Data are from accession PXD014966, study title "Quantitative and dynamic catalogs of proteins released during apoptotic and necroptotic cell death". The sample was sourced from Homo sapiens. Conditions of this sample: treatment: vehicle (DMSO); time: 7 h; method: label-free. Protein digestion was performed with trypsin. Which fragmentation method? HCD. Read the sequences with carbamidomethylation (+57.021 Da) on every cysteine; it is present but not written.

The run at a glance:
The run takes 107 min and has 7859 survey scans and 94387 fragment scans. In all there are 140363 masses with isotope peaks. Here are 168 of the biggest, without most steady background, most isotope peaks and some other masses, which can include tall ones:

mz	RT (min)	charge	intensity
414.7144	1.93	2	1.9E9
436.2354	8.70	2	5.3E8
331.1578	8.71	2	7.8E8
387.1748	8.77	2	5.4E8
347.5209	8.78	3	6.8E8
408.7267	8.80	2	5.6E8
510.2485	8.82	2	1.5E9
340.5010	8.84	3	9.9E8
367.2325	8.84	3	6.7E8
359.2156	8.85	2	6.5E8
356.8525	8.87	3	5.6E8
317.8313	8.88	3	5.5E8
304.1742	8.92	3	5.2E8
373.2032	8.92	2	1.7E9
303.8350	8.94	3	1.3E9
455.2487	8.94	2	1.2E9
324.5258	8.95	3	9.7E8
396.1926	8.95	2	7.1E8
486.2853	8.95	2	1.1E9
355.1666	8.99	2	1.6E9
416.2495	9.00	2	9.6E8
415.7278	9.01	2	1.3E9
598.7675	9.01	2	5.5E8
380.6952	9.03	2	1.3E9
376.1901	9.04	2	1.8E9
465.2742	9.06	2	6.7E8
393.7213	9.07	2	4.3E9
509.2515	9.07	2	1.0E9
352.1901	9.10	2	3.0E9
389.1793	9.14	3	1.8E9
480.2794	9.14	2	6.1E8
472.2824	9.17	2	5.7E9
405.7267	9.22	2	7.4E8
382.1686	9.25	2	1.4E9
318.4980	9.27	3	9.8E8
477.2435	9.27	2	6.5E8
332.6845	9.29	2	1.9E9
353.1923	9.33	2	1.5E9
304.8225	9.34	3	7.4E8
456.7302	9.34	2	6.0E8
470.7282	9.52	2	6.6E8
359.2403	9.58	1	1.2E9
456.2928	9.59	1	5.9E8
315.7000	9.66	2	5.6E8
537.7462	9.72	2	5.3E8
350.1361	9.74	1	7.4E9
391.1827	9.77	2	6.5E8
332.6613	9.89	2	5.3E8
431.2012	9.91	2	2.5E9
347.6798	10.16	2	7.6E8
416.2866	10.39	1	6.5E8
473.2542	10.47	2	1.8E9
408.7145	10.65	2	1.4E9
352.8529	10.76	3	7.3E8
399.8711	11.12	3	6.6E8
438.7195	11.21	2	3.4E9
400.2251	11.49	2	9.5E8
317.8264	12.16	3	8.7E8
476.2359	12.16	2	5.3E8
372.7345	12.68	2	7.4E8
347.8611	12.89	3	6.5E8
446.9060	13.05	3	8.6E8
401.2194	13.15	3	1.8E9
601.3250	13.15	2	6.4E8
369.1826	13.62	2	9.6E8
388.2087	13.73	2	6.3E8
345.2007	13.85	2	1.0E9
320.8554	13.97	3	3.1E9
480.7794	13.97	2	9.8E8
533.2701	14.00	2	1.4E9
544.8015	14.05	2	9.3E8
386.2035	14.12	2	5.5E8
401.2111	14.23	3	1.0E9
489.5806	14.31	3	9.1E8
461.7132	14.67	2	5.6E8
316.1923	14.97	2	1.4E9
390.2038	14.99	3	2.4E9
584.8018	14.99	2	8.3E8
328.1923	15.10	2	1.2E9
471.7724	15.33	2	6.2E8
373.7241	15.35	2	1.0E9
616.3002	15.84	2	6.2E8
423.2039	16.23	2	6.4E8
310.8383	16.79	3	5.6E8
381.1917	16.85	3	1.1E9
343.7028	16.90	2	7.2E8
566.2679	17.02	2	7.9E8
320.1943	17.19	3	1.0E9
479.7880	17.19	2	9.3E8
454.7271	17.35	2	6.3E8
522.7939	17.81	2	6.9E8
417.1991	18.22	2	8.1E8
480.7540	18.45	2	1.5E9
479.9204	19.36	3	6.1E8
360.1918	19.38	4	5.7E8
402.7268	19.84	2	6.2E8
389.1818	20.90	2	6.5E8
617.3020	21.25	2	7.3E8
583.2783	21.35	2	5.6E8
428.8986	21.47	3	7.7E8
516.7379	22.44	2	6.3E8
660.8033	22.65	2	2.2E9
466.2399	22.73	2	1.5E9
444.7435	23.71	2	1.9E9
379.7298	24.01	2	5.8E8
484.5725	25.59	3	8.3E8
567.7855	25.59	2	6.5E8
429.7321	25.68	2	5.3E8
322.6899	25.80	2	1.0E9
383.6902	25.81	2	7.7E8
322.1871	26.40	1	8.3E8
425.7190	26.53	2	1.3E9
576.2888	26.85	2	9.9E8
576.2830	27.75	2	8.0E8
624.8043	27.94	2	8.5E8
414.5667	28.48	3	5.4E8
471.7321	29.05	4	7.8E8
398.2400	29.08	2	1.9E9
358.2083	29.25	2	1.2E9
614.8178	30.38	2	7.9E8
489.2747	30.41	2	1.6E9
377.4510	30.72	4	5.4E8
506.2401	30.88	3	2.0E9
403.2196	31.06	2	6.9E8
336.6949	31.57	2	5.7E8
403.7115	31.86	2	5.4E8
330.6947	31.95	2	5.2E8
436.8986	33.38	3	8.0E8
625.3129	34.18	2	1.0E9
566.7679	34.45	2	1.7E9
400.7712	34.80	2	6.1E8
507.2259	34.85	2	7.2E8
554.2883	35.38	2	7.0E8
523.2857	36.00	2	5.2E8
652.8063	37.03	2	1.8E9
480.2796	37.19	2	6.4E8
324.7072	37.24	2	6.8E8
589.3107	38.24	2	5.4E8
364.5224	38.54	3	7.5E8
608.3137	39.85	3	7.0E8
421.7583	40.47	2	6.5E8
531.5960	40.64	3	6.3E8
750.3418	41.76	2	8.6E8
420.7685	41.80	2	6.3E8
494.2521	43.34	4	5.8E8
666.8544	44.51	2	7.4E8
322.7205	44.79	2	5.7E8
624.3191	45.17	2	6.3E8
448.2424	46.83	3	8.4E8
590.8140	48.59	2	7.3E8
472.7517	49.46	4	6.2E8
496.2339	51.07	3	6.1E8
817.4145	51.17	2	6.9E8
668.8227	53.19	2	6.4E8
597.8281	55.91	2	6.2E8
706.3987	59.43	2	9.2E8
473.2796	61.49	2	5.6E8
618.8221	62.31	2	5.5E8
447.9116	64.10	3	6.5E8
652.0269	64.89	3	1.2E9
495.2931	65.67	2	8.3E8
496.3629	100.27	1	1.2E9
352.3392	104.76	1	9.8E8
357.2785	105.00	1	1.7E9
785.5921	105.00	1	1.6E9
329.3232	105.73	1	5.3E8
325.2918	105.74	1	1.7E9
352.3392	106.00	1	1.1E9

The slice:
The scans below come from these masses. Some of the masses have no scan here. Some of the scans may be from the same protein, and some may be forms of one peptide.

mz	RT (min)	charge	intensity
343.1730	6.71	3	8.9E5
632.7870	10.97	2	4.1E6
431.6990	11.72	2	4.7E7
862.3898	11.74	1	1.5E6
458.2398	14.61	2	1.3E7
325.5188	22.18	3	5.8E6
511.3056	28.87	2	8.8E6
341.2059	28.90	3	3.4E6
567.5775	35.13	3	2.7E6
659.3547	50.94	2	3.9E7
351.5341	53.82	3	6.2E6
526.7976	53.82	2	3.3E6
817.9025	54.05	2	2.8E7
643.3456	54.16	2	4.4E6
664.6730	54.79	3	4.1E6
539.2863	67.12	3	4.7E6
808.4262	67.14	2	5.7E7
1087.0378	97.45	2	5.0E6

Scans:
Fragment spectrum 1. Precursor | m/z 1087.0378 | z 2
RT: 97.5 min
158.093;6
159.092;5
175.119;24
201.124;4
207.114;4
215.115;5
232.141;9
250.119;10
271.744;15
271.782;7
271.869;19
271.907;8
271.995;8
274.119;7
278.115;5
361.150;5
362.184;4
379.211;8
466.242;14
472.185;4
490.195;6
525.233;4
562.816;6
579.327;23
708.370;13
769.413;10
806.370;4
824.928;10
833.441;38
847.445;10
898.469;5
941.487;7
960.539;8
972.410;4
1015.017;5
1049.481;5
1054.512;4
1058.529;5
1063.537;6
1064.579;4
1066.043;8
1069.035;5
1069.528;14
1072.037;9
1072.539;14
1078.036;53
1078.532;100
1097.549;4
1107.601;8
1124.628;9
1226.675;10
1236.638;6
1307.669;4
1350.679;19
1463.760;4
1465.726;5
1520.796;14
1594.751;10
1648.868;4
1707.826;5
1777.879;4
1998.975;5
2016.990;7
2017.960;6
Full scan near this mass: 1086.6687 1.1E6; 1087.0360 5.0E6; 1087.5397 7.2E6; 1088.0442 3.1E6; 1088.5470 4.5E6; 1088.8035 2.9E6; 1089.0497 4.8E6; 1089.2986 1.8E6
Fragment annotation: 158.093 [y1-NH3]; 175.119 [y1]; 201.124 [int. LS]; 215.115 [y2-NH3]; 232.141 [y2]; 274.119 [b3-H2O]; 361.150 [b4-H2O]; 362.184 [y3-NH3]; 379.211 [y3]; 466.242 [y4]; 490.195 [b5-H2O]; 562.816 [y9²⁺]; 579.327 [y5]; 708.370 [y6]; 769.413 [y13²⁺]; 806.370 [b8]; 824.928 [y14-NH3²⁺]; 833.441 [y14²⁺]; 847.445 [y7-NH3]; 941.487 [y16²⁺]; 1015.017 [y17²⁺]; 1058.529 [y18²⁺]; 1078.036 [p-H2O²⁺]; 1078.532 [p-NH3²⁺]; 1107.601 [y9-NH3]; 1124.628 [y9]; 1236.638 [y10-NH3]; 1350.679 [y11-NH3]; 1463.760 [y12-NH3]; 1520.796 [y13-NH3]; 1594.751 [b14]; 1707.826 [b15]; 1777.879 [y15-NH3]; 1998.975 [b18]
Interpretation: GSFSEQGINEFLRELSFGR (confidence 99%)
Protein: Protein disulfide-isomerase A6 (PDIA6, Q15084)

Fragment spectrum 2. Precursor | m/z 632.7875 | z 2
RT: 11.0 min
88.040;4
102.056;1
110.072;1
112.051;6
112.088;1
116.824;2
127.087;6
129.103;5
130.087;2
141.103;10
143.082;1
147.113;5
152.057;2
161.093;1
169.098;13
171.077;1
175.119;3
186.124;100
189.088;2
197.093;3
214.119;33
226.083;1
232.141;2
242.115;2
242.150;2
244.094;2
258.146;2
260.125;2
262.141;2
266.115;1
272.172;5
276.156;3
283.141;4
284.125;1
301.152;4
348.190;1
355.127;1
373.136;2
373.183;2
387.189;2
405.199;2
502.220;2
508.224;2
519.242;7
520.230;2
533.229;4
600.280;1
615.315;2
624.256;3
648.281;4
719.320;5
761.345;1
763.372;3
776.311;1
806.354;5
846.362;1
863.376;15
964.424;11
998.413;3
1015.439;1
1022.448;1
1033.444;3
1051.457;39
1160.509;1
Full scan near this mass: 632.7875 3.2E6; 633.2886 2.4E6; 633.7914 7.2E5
Fragment annotation: 102.056 [imm. E]; 129.103 [y1-H2O]; 130.087 [y1-NH3]; 147.113 [y1]; 161.093 [int. ST-CO]; 171.077 [int. ST-H2O]; 186.124 [a2]; 189.088 [int. ST]; 197.093 [b2-NH3]; 214.119 [b2]; 226.083 [int. EN-H2O]; 244.094 [int. EN]; 258.146 [y2-H2O]; 276.156 [y2]; 283.141 [b3-H2O]; 284.125 [b3-NH3]; 301.152 [b3]; 355.127 [int. ENE-H2O]; 373.136 [int. ENE]; 387.189 [y3-H2O]; 405.199 [y3]; 502.220 [y4-NH3]; 519.242 [y4]; 648.281 [y5]; 719.320 [y6]; 806.354 [y7]; 863.376 [y8]; 964.424 [y9]; 1033.444 [y10-H2O]; 1051.457 [y10]
Interpretation: NVSTGSAENEEK (confidence 99%)
Protein: C-Jun-amino-terminal kinase-interacting protein 4 (SPAG9, O60271)

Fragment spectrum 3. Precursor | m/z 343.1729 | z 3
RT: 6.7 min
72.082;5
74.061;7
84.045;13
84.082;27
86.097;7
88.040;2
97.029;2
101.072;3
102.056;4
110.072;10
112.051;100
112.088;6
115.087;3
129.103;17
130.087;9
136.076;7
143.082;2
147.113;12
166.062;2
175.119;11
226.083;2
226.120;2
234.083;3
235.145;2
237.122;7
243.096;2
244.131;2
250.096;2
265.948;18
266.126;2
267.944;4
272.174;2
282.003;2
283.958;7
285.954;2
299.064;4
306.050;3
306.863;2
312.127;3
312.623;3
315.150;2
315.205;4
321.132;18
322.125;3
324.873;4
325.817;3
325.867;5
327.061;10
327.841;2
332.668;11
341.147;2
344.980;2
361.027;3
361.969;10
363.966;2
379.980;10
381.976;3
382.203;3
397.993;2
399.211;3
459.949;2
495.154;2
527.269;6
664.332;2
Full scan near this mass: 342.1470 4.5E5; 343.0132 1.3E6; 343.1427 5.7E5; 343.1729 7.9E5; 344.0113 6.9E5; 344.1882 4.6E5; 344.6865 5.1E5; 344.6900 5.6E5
Fragment annotation: 72.082 [imm. V]; 74.061 [a1]; 84.045 [imm. Q-NH3]; 101.072 [imm. Q]; 110.072 [imm. H]; 112.088 [imm. R-NH3]; 136.076 [imm. Y]; 175.119 [y1]; 237.122 [a2]; 332.668 [y5²⁺]; 382.203 [y6²⁺]; 399.211 [y3]; 527.269 [y4]; 664.332 [y5]
Interpretation: TYVHQHSR (confidence 80%)
Protein: DNA replication licensing factor MCM7 (MCM7, P33993), if the peptide is right

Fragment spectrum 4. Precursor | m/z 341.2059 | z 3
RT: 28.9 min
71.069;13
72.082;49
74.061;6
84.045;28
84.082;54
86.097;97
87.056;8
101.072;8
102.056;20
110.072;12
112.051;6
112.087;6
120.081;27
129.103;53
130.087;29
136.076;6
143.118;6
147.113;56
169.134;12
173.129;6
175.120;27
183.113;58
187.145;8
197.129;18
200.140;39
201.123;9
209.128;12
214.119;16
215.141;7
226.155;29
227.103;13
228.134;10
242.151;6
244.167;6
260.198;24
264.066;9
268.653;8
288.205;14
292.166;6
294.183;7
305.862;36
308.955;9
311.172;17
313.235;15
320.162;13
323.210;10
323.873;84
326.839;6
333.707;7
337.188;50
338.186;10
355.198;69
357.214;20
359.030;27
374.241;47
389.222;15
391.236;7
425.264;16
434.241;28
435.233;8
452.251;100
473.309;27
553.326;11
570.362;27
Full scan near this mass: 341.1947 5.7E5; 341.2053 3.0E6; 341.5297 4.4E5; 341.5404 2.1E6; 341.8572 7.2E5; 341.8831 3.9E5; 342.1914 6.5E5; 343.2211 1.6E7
Fragment annotation: 72.082 [imm. V]; 74.061 [y1²⁺]; 84.045 [imm. E-H2O]; 84.082 [imm. K-NH3]; 86.097 [imm. L/I]; 87.056 [imm. N]; 102.056 [imm. E]; 129.103 [y1-H2O]; 130.087 [y1-NH3]; 147.113 [y1]; 169.134 [int. PV-CO]; 197.129 [int. PV]; 200.140 [int. NL-CO]; 209.128 [b2-NH3]; 214.119 [int. VN]; 226.155 [b2]; 227.103 [int. PE]; 228.134 [int. NL]; 260.198 [y2]; 294.183 [int. PPV]; 311.172 [int. PVN]; 337.188 [b3-H2O]; 355.198 [b3]; 357.214 [y3-NH3]; 374.241 [y3]; 434.241 [b4-H2O]; 452.251 [b4]; 473.309 [y4]; 570.362 [y5]
Interpretation: KPEPPVNLK (confidence 99%)
Protein: C-Jun-amino-terminal kinase-interacting protein 4 (SPAG9, O60271)

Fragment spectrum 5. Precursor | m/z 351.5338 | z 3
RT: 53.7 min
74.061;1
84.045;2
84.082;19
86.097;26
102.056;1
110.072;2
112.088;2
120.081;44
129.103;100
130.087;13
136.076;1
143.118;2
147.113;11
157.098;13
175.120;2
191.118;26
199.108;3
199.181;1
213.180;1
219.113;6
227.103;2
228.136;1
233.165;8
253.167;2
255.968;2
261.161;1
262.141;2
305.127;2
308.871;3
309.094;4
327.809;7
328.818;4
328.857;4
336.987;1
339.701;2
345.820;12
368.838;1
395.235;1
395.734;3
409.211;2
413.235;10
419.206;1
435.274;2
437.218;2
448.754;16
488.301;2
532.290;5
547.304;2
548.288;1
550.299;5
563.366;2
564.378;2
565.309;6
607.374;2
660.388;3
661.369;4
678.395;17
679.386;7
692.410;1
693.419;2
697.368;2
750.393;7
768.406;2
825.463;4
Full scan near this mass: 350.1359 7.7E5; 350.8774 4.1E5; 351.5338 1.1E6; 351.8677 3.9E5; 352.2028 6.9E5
Fragment annotation: 74.061 [y1²⁺]; 84.082 [imm. K-NH3]; 86.097 [imm. L/I]; 112.088 [imm. R-NH3]; 120.081 [imm. F]; 129.103 [a2]; 130.087 [y1-NH3]; 147.113 [y1]; 157.098 [b2]; 191.118 [int. AF-CO]; 219.113 [int. AF]; 228.136 [b3]; 233.165 [int. FI-CO]; 261.161 [int. FI]; 262.141 [y2]; 339.701 [y5²⁺]; 409.211 [y3]; 413.235 [y6²⁺]; 419.206 [int. RFD]; 448.754 [y7²⁺]; 488.301 [int. AFIR]; 532.290 [int. IRFD]; 547.304 [y4-H2O]; 548.288 [y4-NH3]; 565.309 [y4]; 660.388 [y5-H2O]; 661.369 [y5-NH3]; 678.395 [y5]; 825.463 [y6]
Interpretation: GVAFIRFDK (confidence 99%)
Protein: ELAV-like protein 1 (ELAVL1, Q15717)

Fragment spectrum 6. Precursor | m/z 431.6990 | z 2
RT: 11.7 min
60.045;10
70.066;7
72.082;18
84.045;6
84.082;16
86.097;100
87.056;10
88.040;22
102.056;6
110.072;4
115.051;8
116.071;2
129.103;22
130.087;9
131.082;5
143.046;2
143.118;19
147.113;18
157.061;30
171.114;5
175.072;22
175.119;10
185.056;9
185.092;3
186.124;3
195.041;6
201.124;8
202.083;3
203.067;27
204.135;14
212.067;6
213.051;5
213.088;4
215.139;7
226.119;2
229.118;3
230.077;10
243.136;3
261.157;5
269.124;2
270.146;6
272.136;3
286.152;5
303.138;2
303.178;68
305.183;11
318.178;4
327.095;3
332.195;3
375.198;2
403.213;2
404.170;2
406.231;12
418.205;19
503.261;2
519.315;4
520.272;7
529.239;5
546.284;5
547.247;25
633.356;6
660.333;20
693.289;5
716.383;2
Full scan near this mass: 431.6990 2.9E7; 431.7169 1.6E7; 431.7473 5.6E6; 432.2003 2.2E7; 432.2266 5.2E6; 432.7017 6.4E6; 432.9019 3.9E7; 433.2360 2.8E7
Fragment annotation: 60.045 [a1]; 84.045 [imm. E-H2O]; 86.097 [imm. L/I]; 88.040 [imm. D]; 102.056 [imm. E]; 175.072 [a2]; 175.119 [y1]; 185.056 [b2-H2O]; 201.124 [int. DL-CO]; 203.067 [b2]; 215.139 [int. LE-CO]; 229.118 [int. DL]; 243.136 [int. LE]; 286.152 [y2-NH3]; 303.178 [y2]; 418.205 [y3]; 529.239 [y4-H2O]; 547.247 [y4]; 660.333 [y5]
Interpretation: SDLEDQR (confidence 99%)
Protein: Ras-related protein Rab-27A (RAB27A, P51159)

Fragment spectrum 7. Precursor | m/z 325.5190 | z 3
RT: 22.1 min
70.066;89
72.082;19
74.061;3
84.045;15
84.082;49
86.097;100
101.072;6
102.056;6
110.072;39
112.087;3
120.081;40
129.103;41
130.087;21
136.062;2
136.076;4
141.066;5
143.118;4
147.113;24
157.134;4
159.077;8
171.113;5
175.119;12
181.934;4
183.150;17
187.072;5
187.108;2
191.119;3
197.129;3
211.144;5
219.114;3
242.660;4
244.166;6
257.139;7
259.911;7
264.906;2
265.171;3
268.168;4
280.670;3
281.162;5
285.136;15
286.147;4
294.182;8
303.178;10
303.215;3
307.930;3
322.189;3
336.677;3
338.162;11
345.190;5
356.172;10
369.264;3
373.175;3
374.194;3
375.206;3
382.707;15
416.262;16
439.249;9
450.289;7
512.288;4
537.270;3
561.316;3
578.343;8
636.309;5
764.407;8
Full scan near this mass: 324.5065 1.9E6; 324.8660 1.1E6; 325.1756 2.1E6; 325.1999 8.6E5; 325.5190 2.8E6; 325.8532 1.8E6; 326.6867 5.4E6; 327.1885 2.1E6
Fragment annotation: 70.066 [imm. P]; 74.061 [y1²⁺]; 84.045 [imm. E-H2O]; 84.082 [imm. K-NH3]; 86.097 [imm. L/I]; 101.072 [imm. Q]; 102.056 [imm. E]; 112.087 [imm. R-NH3]; 120.081 [imm. F]; 129.103 [y1-H2O]; 130.087 [y1-NH3]; 143.118 [int. LG-CO]; 147.113 [y1]; 159.077 [int. GE-CO]; 171.113 [int. LG]; 183.150 [a2]; 187.072 [int. GE]; 211.144 [b2]; 268.168 [b3]; 281.162 [y4-NH3²⁺]; 303.215 [y2]; 345.190 [y5-H2O²⁺]; 374.194 [y6-NH3²⁺]; 382.707 [y6²⁺]; 439.249 [y7²⁺]; 561.316 [y4-NH3]; 578.343 [y4]; 764.407 [y6]
Interpretation: PLGEQFRK (confidence 99%)
Protein: Exportin-5 (XPO5, Q9HAV4)

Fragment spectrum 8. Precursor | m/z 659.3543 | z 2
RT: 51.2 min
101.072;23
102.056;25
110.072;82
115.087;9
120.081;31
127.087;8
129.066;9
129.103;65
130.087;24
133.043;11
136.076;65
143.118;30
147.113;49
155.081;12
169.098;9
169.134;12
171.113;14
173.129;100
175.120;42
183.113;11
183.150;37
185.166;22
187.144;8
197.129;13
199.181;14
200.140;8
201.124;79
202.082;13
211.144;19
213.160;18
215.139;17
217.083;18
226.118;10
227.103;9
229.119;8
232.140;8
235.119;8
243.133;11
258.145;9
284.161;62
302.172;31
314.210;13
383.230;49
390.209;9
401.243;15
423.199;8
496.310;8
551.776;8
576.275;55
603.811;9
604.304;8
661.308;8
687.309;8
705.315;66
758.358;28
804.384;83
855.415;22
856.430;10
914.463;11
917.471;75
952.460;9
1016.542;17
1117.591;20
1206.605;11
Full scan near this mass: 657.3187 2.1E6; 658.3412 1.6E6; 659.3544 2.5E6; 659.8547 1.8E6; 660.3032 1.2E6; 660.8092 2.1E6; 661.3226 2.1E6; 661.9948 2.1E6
Fragment annotation: 102.056 [imm. E]; 173.129 [a2]; 175.120 [y1]; 183.113 [b2-H2O]; 185.166 [int. VL-CO]; 187.144 [int. IT-CO]; 197.129 [int. IT-H2O]; 201.124 [b2]; 213.160 [int. VL]; 215.139 [int. IT]; 229.119 [int. VE]; 284.161 [b3-H2O]; 302.172 [b3]; 314.210 [int. ITV]; 383.230 [b4-H2O]; 390.209 [y3]; 401.243 [b4]; 496.310 [b5-H2O]; 576.275 [y5]; 687.309 [y6-H2O]; 705.315 [y6]; 804.384 [y7]; 917.471 [y8]; 1016.542 [y9]; 1117.591 [y10]
Interpretation: SITVLVEGENTR (confidence 99%)
Protein: DNA replication licensing factor MCM7 (MCM7, P33993)

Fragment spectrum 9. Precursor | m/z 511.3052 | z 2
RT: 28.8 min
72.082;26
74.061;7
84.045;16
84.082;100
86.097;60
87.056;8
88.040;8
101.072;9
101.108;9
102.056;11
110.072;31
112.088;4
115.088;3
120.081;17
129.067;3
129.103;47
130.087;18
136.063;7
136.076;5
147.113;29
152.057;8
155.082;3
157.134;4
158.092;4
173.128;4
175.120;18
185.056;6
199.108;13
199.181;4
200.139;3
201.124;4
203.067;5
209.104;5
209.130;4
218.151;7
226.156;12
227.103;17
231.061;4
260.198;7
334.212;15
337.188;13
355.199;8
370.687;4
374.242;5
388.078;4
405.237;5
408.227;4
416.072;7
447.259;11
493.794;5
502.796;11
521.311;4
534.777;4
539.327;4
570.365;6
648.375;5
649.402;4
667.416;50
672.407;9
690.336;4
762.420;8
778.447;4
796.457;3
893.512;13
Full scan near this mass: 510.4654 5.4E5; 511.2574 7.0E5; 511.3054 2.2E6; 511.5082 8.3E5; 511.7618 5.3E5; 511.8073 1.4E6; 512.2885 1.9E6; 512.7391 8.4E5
The same neutral mass as scan 4, in a different charge state and at about the same time. Recurring here: that scan's b2, b3, y1, y2, y3 and y5.
Fragment annotation: 72.082 [imm. V]; 84.045 [imm. E-H2O]; 84.082 [imm. K-NH3]; 86.097 [imm. L/I]; 87.056 [imm. N]; 101.108 [a1]; 102.056 [imm. E]; 129.103 [y1-H2O]; 130.087 [y1-NH3]; 147.113 [y1]; 199.108 [int. PE-CO]; 209.130 [b2-NH3]; 226.156 [b2]; 227.103 [int. PE]; 260.198 [y2]; 334.212 [y6²⁺]; 337.188 [b3-H2O]; 355.199 [b3]; 374.242 [y3]; 408.227 [int. PPVN]; 447.259 [y8²⁺]; 502.796 [p-NH3²⁺]; 521.311 [int. PPVNL]; 570.365 [y5]; 648.375 [b6]; 667.416 [y6]; 762.420 [b7]; 778.447 [y7-H2O]; 796.457 [y7]; 893.512 [y8]
Interpretation: KPEPPVNLK (confidence 99%)
Protein: C-Jun-amino-terminal kinase-interacting protein 4 (SPAG9, O60271)

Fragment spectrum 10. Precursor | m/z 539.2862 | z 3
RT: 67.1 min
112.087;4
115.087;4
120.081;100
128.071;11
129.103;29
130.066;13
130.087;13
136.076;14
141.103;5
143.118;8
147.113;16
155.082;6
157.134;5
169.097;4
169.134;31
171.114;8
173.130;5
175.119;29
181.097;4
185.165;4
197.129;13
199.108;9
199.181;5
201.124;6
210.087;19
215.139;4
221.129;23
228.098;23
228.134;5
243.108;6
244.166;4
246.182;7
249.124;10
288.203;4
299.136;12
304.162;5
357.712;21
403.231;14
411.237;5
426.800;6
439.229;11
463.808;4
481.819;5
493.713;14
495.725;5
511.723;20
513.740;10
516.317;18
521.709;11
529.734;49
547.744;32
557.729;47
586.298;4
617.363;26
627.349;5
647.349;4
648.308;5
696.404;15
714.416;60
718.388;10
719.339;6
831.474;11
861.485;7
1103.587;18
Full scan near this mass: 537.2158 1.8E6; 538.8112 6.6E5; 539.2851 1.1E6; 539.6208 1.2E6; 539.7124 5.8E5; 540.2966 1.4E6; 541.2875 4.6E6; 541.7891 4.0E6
Fragment annotation: 112.087 [imm. R-NH3]; 120.081 [imm. F]; 175.119 [y1]; 228.098 [b3-H2O]; 243.108 [int. GGGA]; 299.136 [b4-H2O]; 304.162 [y2]; 357.712 [y6²⁺]; 403.231 [y3]; 439.229 [int. PVGGGA]; 516.317 [y4]; 617.363 [y5]; 696.404 [y6-H2O]; 714.416 [y6]; 861.485 [y7]; 1103.587 [y11]
Interpretation: GSTAPVGGGAFPTIVER (confidence 99%)
Protein: Protein disulfide-isomerase A6 (PDIA6, Q15084)

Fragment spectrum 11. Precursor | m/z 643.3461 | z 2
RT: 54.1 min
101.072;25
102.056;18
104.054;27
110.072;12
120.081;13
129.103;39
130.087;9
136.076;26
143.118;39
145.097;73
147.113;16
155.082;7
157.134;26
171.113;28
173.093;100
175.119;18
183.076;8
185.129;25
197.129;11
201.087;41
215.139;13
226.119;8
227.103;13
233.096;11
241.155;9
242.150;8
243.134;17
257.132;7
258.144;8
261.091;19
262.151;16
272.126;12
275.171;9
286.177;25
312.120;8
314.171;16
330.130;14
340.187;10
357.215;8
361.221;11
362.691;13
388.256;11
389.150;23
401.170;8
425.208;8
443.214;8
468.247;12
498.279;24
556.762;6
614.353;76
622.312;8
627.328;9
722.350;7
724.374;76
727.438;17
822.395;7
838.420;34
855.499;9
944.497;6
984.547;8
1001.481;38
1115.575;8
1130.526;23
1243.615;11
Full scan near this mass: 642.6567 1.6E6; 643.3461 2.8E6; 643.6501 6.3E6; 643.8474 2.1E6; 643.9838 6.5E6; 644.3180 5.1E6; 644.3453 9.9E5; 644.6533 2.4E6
Fragment annotation: 101.072 [imm. Q]; 102.056 [imm. E]; 104.054 [imm. M]; 129.103 [y1-H2O]; 130.087 [y1-NH3]; 143.118 [a2]; 147.113 [y1]; 171.113 [b2]; 258.144 [y2-NH3]; 275.171 [y2]; 340.187 [int. IPE]; 388.256 [y3]; 389.150 [int. MEQ]; 468.247 [int. EQIP]; 614.353 [y5]; 727.438 [y6]; 855.499 [y7]; 984.547 [y8]; 1115.575 [y9]
Interpretation: AVMEQIPEIQK (confidence 99%)
Protein: Exportin-5 (XPO5, Q9HAV4)

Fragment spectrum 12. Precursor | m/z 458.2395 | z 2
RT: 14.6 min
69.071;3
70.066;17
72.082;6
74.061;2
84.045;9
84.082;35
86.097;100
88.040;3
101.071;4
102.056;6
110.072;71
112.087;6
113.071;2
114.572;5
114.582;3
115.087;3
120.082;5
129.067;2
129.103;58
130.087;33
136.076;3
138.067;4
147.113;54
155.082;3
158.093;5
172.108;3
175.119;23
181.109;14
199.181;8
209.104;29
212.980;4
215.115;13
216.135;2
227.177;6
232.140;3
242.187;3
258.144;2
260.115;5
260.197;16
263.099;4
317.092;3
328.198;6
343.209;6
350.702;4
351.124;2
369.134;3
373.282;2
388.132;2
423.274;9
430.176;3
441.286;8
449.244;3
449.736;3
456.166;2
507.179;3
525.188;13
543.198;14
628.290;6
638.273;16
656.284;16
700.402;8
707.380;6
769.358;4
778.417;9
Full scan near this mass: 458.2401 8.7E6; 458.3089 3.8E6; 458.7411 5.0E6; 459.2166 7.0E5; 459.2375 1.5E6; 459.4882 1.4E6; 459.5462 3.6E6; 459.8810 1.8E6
Fragment annotation: 84.082 [imm. K-NH3]; 86.097 [imm. L/I]; 110.072 [imm. H]; 129.103 [y1-H2O]; 130.087 [y1-NH3]; 147.113 [y1]; 181.109 [a2]; 199.181 [int. II-CO]; 209.104 [b2]; 227.177 [int. II]; 242.187 [y2-H2O]; 260.197 [y2]; 263.099 [b5-H2O²⁺]; 351.124 [b3-H2O]; 369.134 [b3]; 373.282 [y3]; 456.166 [b4]; 525.188 [b5-H2O]; 543.198 [b5]; 628.290 [a6]; 638.273 [b6-H2O]; 656.284 [b6]; 707.380 [y6]; 769.358 [b7]; 778.417 [y7]
Interpretation: HACSSIIK (confidence 99%)
Protein: Exportin-5 (XPO5, Q9HAV4)

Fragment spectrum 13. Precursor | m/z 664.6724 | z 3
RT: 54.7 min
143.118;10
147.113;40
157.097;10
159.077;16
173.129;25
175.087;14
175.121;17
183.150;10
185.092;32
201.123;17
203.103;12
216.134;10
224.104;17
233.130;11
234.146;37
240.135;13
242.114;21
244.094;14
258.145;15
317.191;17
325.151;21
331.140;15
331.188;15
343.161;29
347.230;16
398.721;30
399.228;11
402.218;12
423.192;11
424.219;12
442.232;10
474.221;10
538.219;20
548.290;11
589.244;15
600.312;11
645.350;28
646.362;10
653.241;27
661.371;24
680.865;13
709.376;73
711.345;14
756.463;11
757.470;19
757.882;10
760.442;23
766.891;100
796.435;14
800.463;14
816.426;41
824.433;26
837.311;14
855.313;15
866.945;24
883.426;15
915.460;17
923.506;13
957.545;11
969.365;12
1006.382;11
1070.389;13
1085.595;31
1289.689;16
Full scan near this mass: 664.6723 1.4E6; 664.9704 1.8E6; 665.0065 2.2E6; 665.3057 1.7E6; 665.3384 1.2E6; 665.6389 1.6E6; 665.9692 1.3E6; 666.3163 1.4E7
Fragment annotation: 147.113 [y1]; 159.077 [b2]; 173.129 [int. TV-CO]; 185.092 [int. TT-H2O]; 201.123 [int. TV]; 203.103 [int. TT]; 216.134 [y2-H2O]; 234.146 [y2]; 242.114 [b3-H2O]; 244.094 [int. DGA]; 343.161 [b4-H2O]; 347.230 [y3]; 442.232 [b5-H2O]; 645.350 [y12²⁺]; 680.865 [y13²⁺]; 709.376 [y14²⁺]; 757.882 [y15-H2O²⁺]; 766.891 [y15²⁺]; 800.463 [y7]; 816.426 [y16²⁺]; 866.945 [y17²⁺]; 1085.595 [y10]; 1289.689 [y12]
Interpretation: GTTTVDGAGFGIDRPAELSK (confidence 99%)
Protein: SURP and G-patch domain-containing protein 1 (SUGP1, Q8IWZ8)

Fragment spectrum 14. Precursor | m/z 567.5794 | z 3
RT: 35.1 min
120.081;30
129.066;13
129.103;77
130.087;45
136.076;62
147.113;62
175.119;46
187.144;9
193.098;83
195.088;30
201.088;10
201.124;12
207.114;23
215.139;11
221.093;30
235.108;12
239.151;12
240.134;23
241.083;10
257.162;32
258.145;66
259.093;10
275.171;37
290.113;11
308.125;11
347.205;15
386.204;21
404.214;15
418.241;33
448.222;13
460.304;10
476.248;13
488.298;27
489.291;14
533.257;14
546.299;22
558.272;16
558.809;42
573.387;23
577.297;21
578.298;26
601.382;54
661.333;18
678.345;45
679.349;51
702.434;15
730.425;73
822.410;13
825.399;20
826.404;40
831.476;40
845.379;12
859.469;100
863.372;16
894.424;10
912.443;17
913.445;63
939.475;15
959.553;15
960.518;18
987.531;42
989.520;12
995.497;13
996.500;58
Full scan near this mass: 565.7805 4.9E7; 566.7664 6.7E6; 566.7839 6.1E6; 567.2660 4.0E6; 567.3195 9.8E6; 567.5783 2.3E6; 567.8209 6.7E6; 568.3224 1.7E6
Fragment annotation: 136.076 [imm. Y]; 175.119 [y1]; 347.205 [y3]; 418.241 [y4]; 546.299 [y6]; 661.333 [y7]; 845.379 [y9-H2O]
Interpretation: GSEGCAYLSDDGAATAR (confidence 90%)
Protein: C-type lectin domain family 2 member B (CLEC2B, Q92478)
Probably mixed in: GYSFTTTAER (2+, m/z 566.76): 221.093 [b2]; 308.125 [b3]; 476.248 [y4]; 577.297 [y5]; 678.345 [y6]; 912.443 [y8]

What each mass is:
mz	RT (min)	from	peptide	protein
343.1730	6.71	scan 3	TYVHQHSR (uncertain)	MCM7, if the peptide is right
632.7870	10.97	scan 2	NVSTGSAENEEK	SPAG9
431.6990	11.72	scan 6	SDLEDQR	RAB27A
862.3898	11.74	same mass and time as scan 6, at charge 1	SDLEDQR	RAB27A
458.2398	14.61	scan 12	HACSSIIK	XPO5
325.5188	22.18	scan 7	PLGEQFRK	XPO5
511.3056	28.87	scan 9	KPEPPVNLK	SPAG9
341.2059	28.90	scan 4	KPEPPVNLK	SPAG9
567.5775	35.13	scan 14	GSEGCAYLSDDGAATAR	CLEC2B
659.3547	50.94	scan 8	SITVLVEGENTR	MCM7
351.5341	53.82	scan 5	GVAFIRFDK	ELAVL1
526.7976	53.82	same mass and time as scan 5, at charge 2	GVAFIRFDK	ELAVL1
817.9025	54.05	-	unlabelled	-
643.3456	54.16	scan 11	AVMEQIPEIQK	XPO5
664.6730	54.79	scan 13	GTTTVDGAGFGIDRPAELSK	SUGP1
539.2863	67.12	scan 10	GSTAPVGGGAFPTIVER	PDIA6
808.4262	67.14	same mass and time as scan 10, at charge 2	GSTAPVGGGAFPTIVER	PDIA6
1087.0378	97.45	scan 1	GSFSEQGINEFLRELSFGR	PDIA6

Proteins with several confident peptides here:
- Scans 1 and 10: 2 peptides of Protein disulfide-isomerase A6 (PDIA6, Q15084). These scans cover residues 374-409 of its 440 residues.
- Scans 2, 4 and 9: 2 peptides of C-Jun-amino-terminal kinase-interacting protein 4 (SPAG9, O60271). These scans cover residues 327-338 and 569-577 of its 1321 residues.
- Scans 7, 11 and 12: 3 peptides of Exportin-5 (XPO5, Q9HAV4). These scans cover residues 603-610, 1113-1123 and 1161-1168 of its 1204 residues.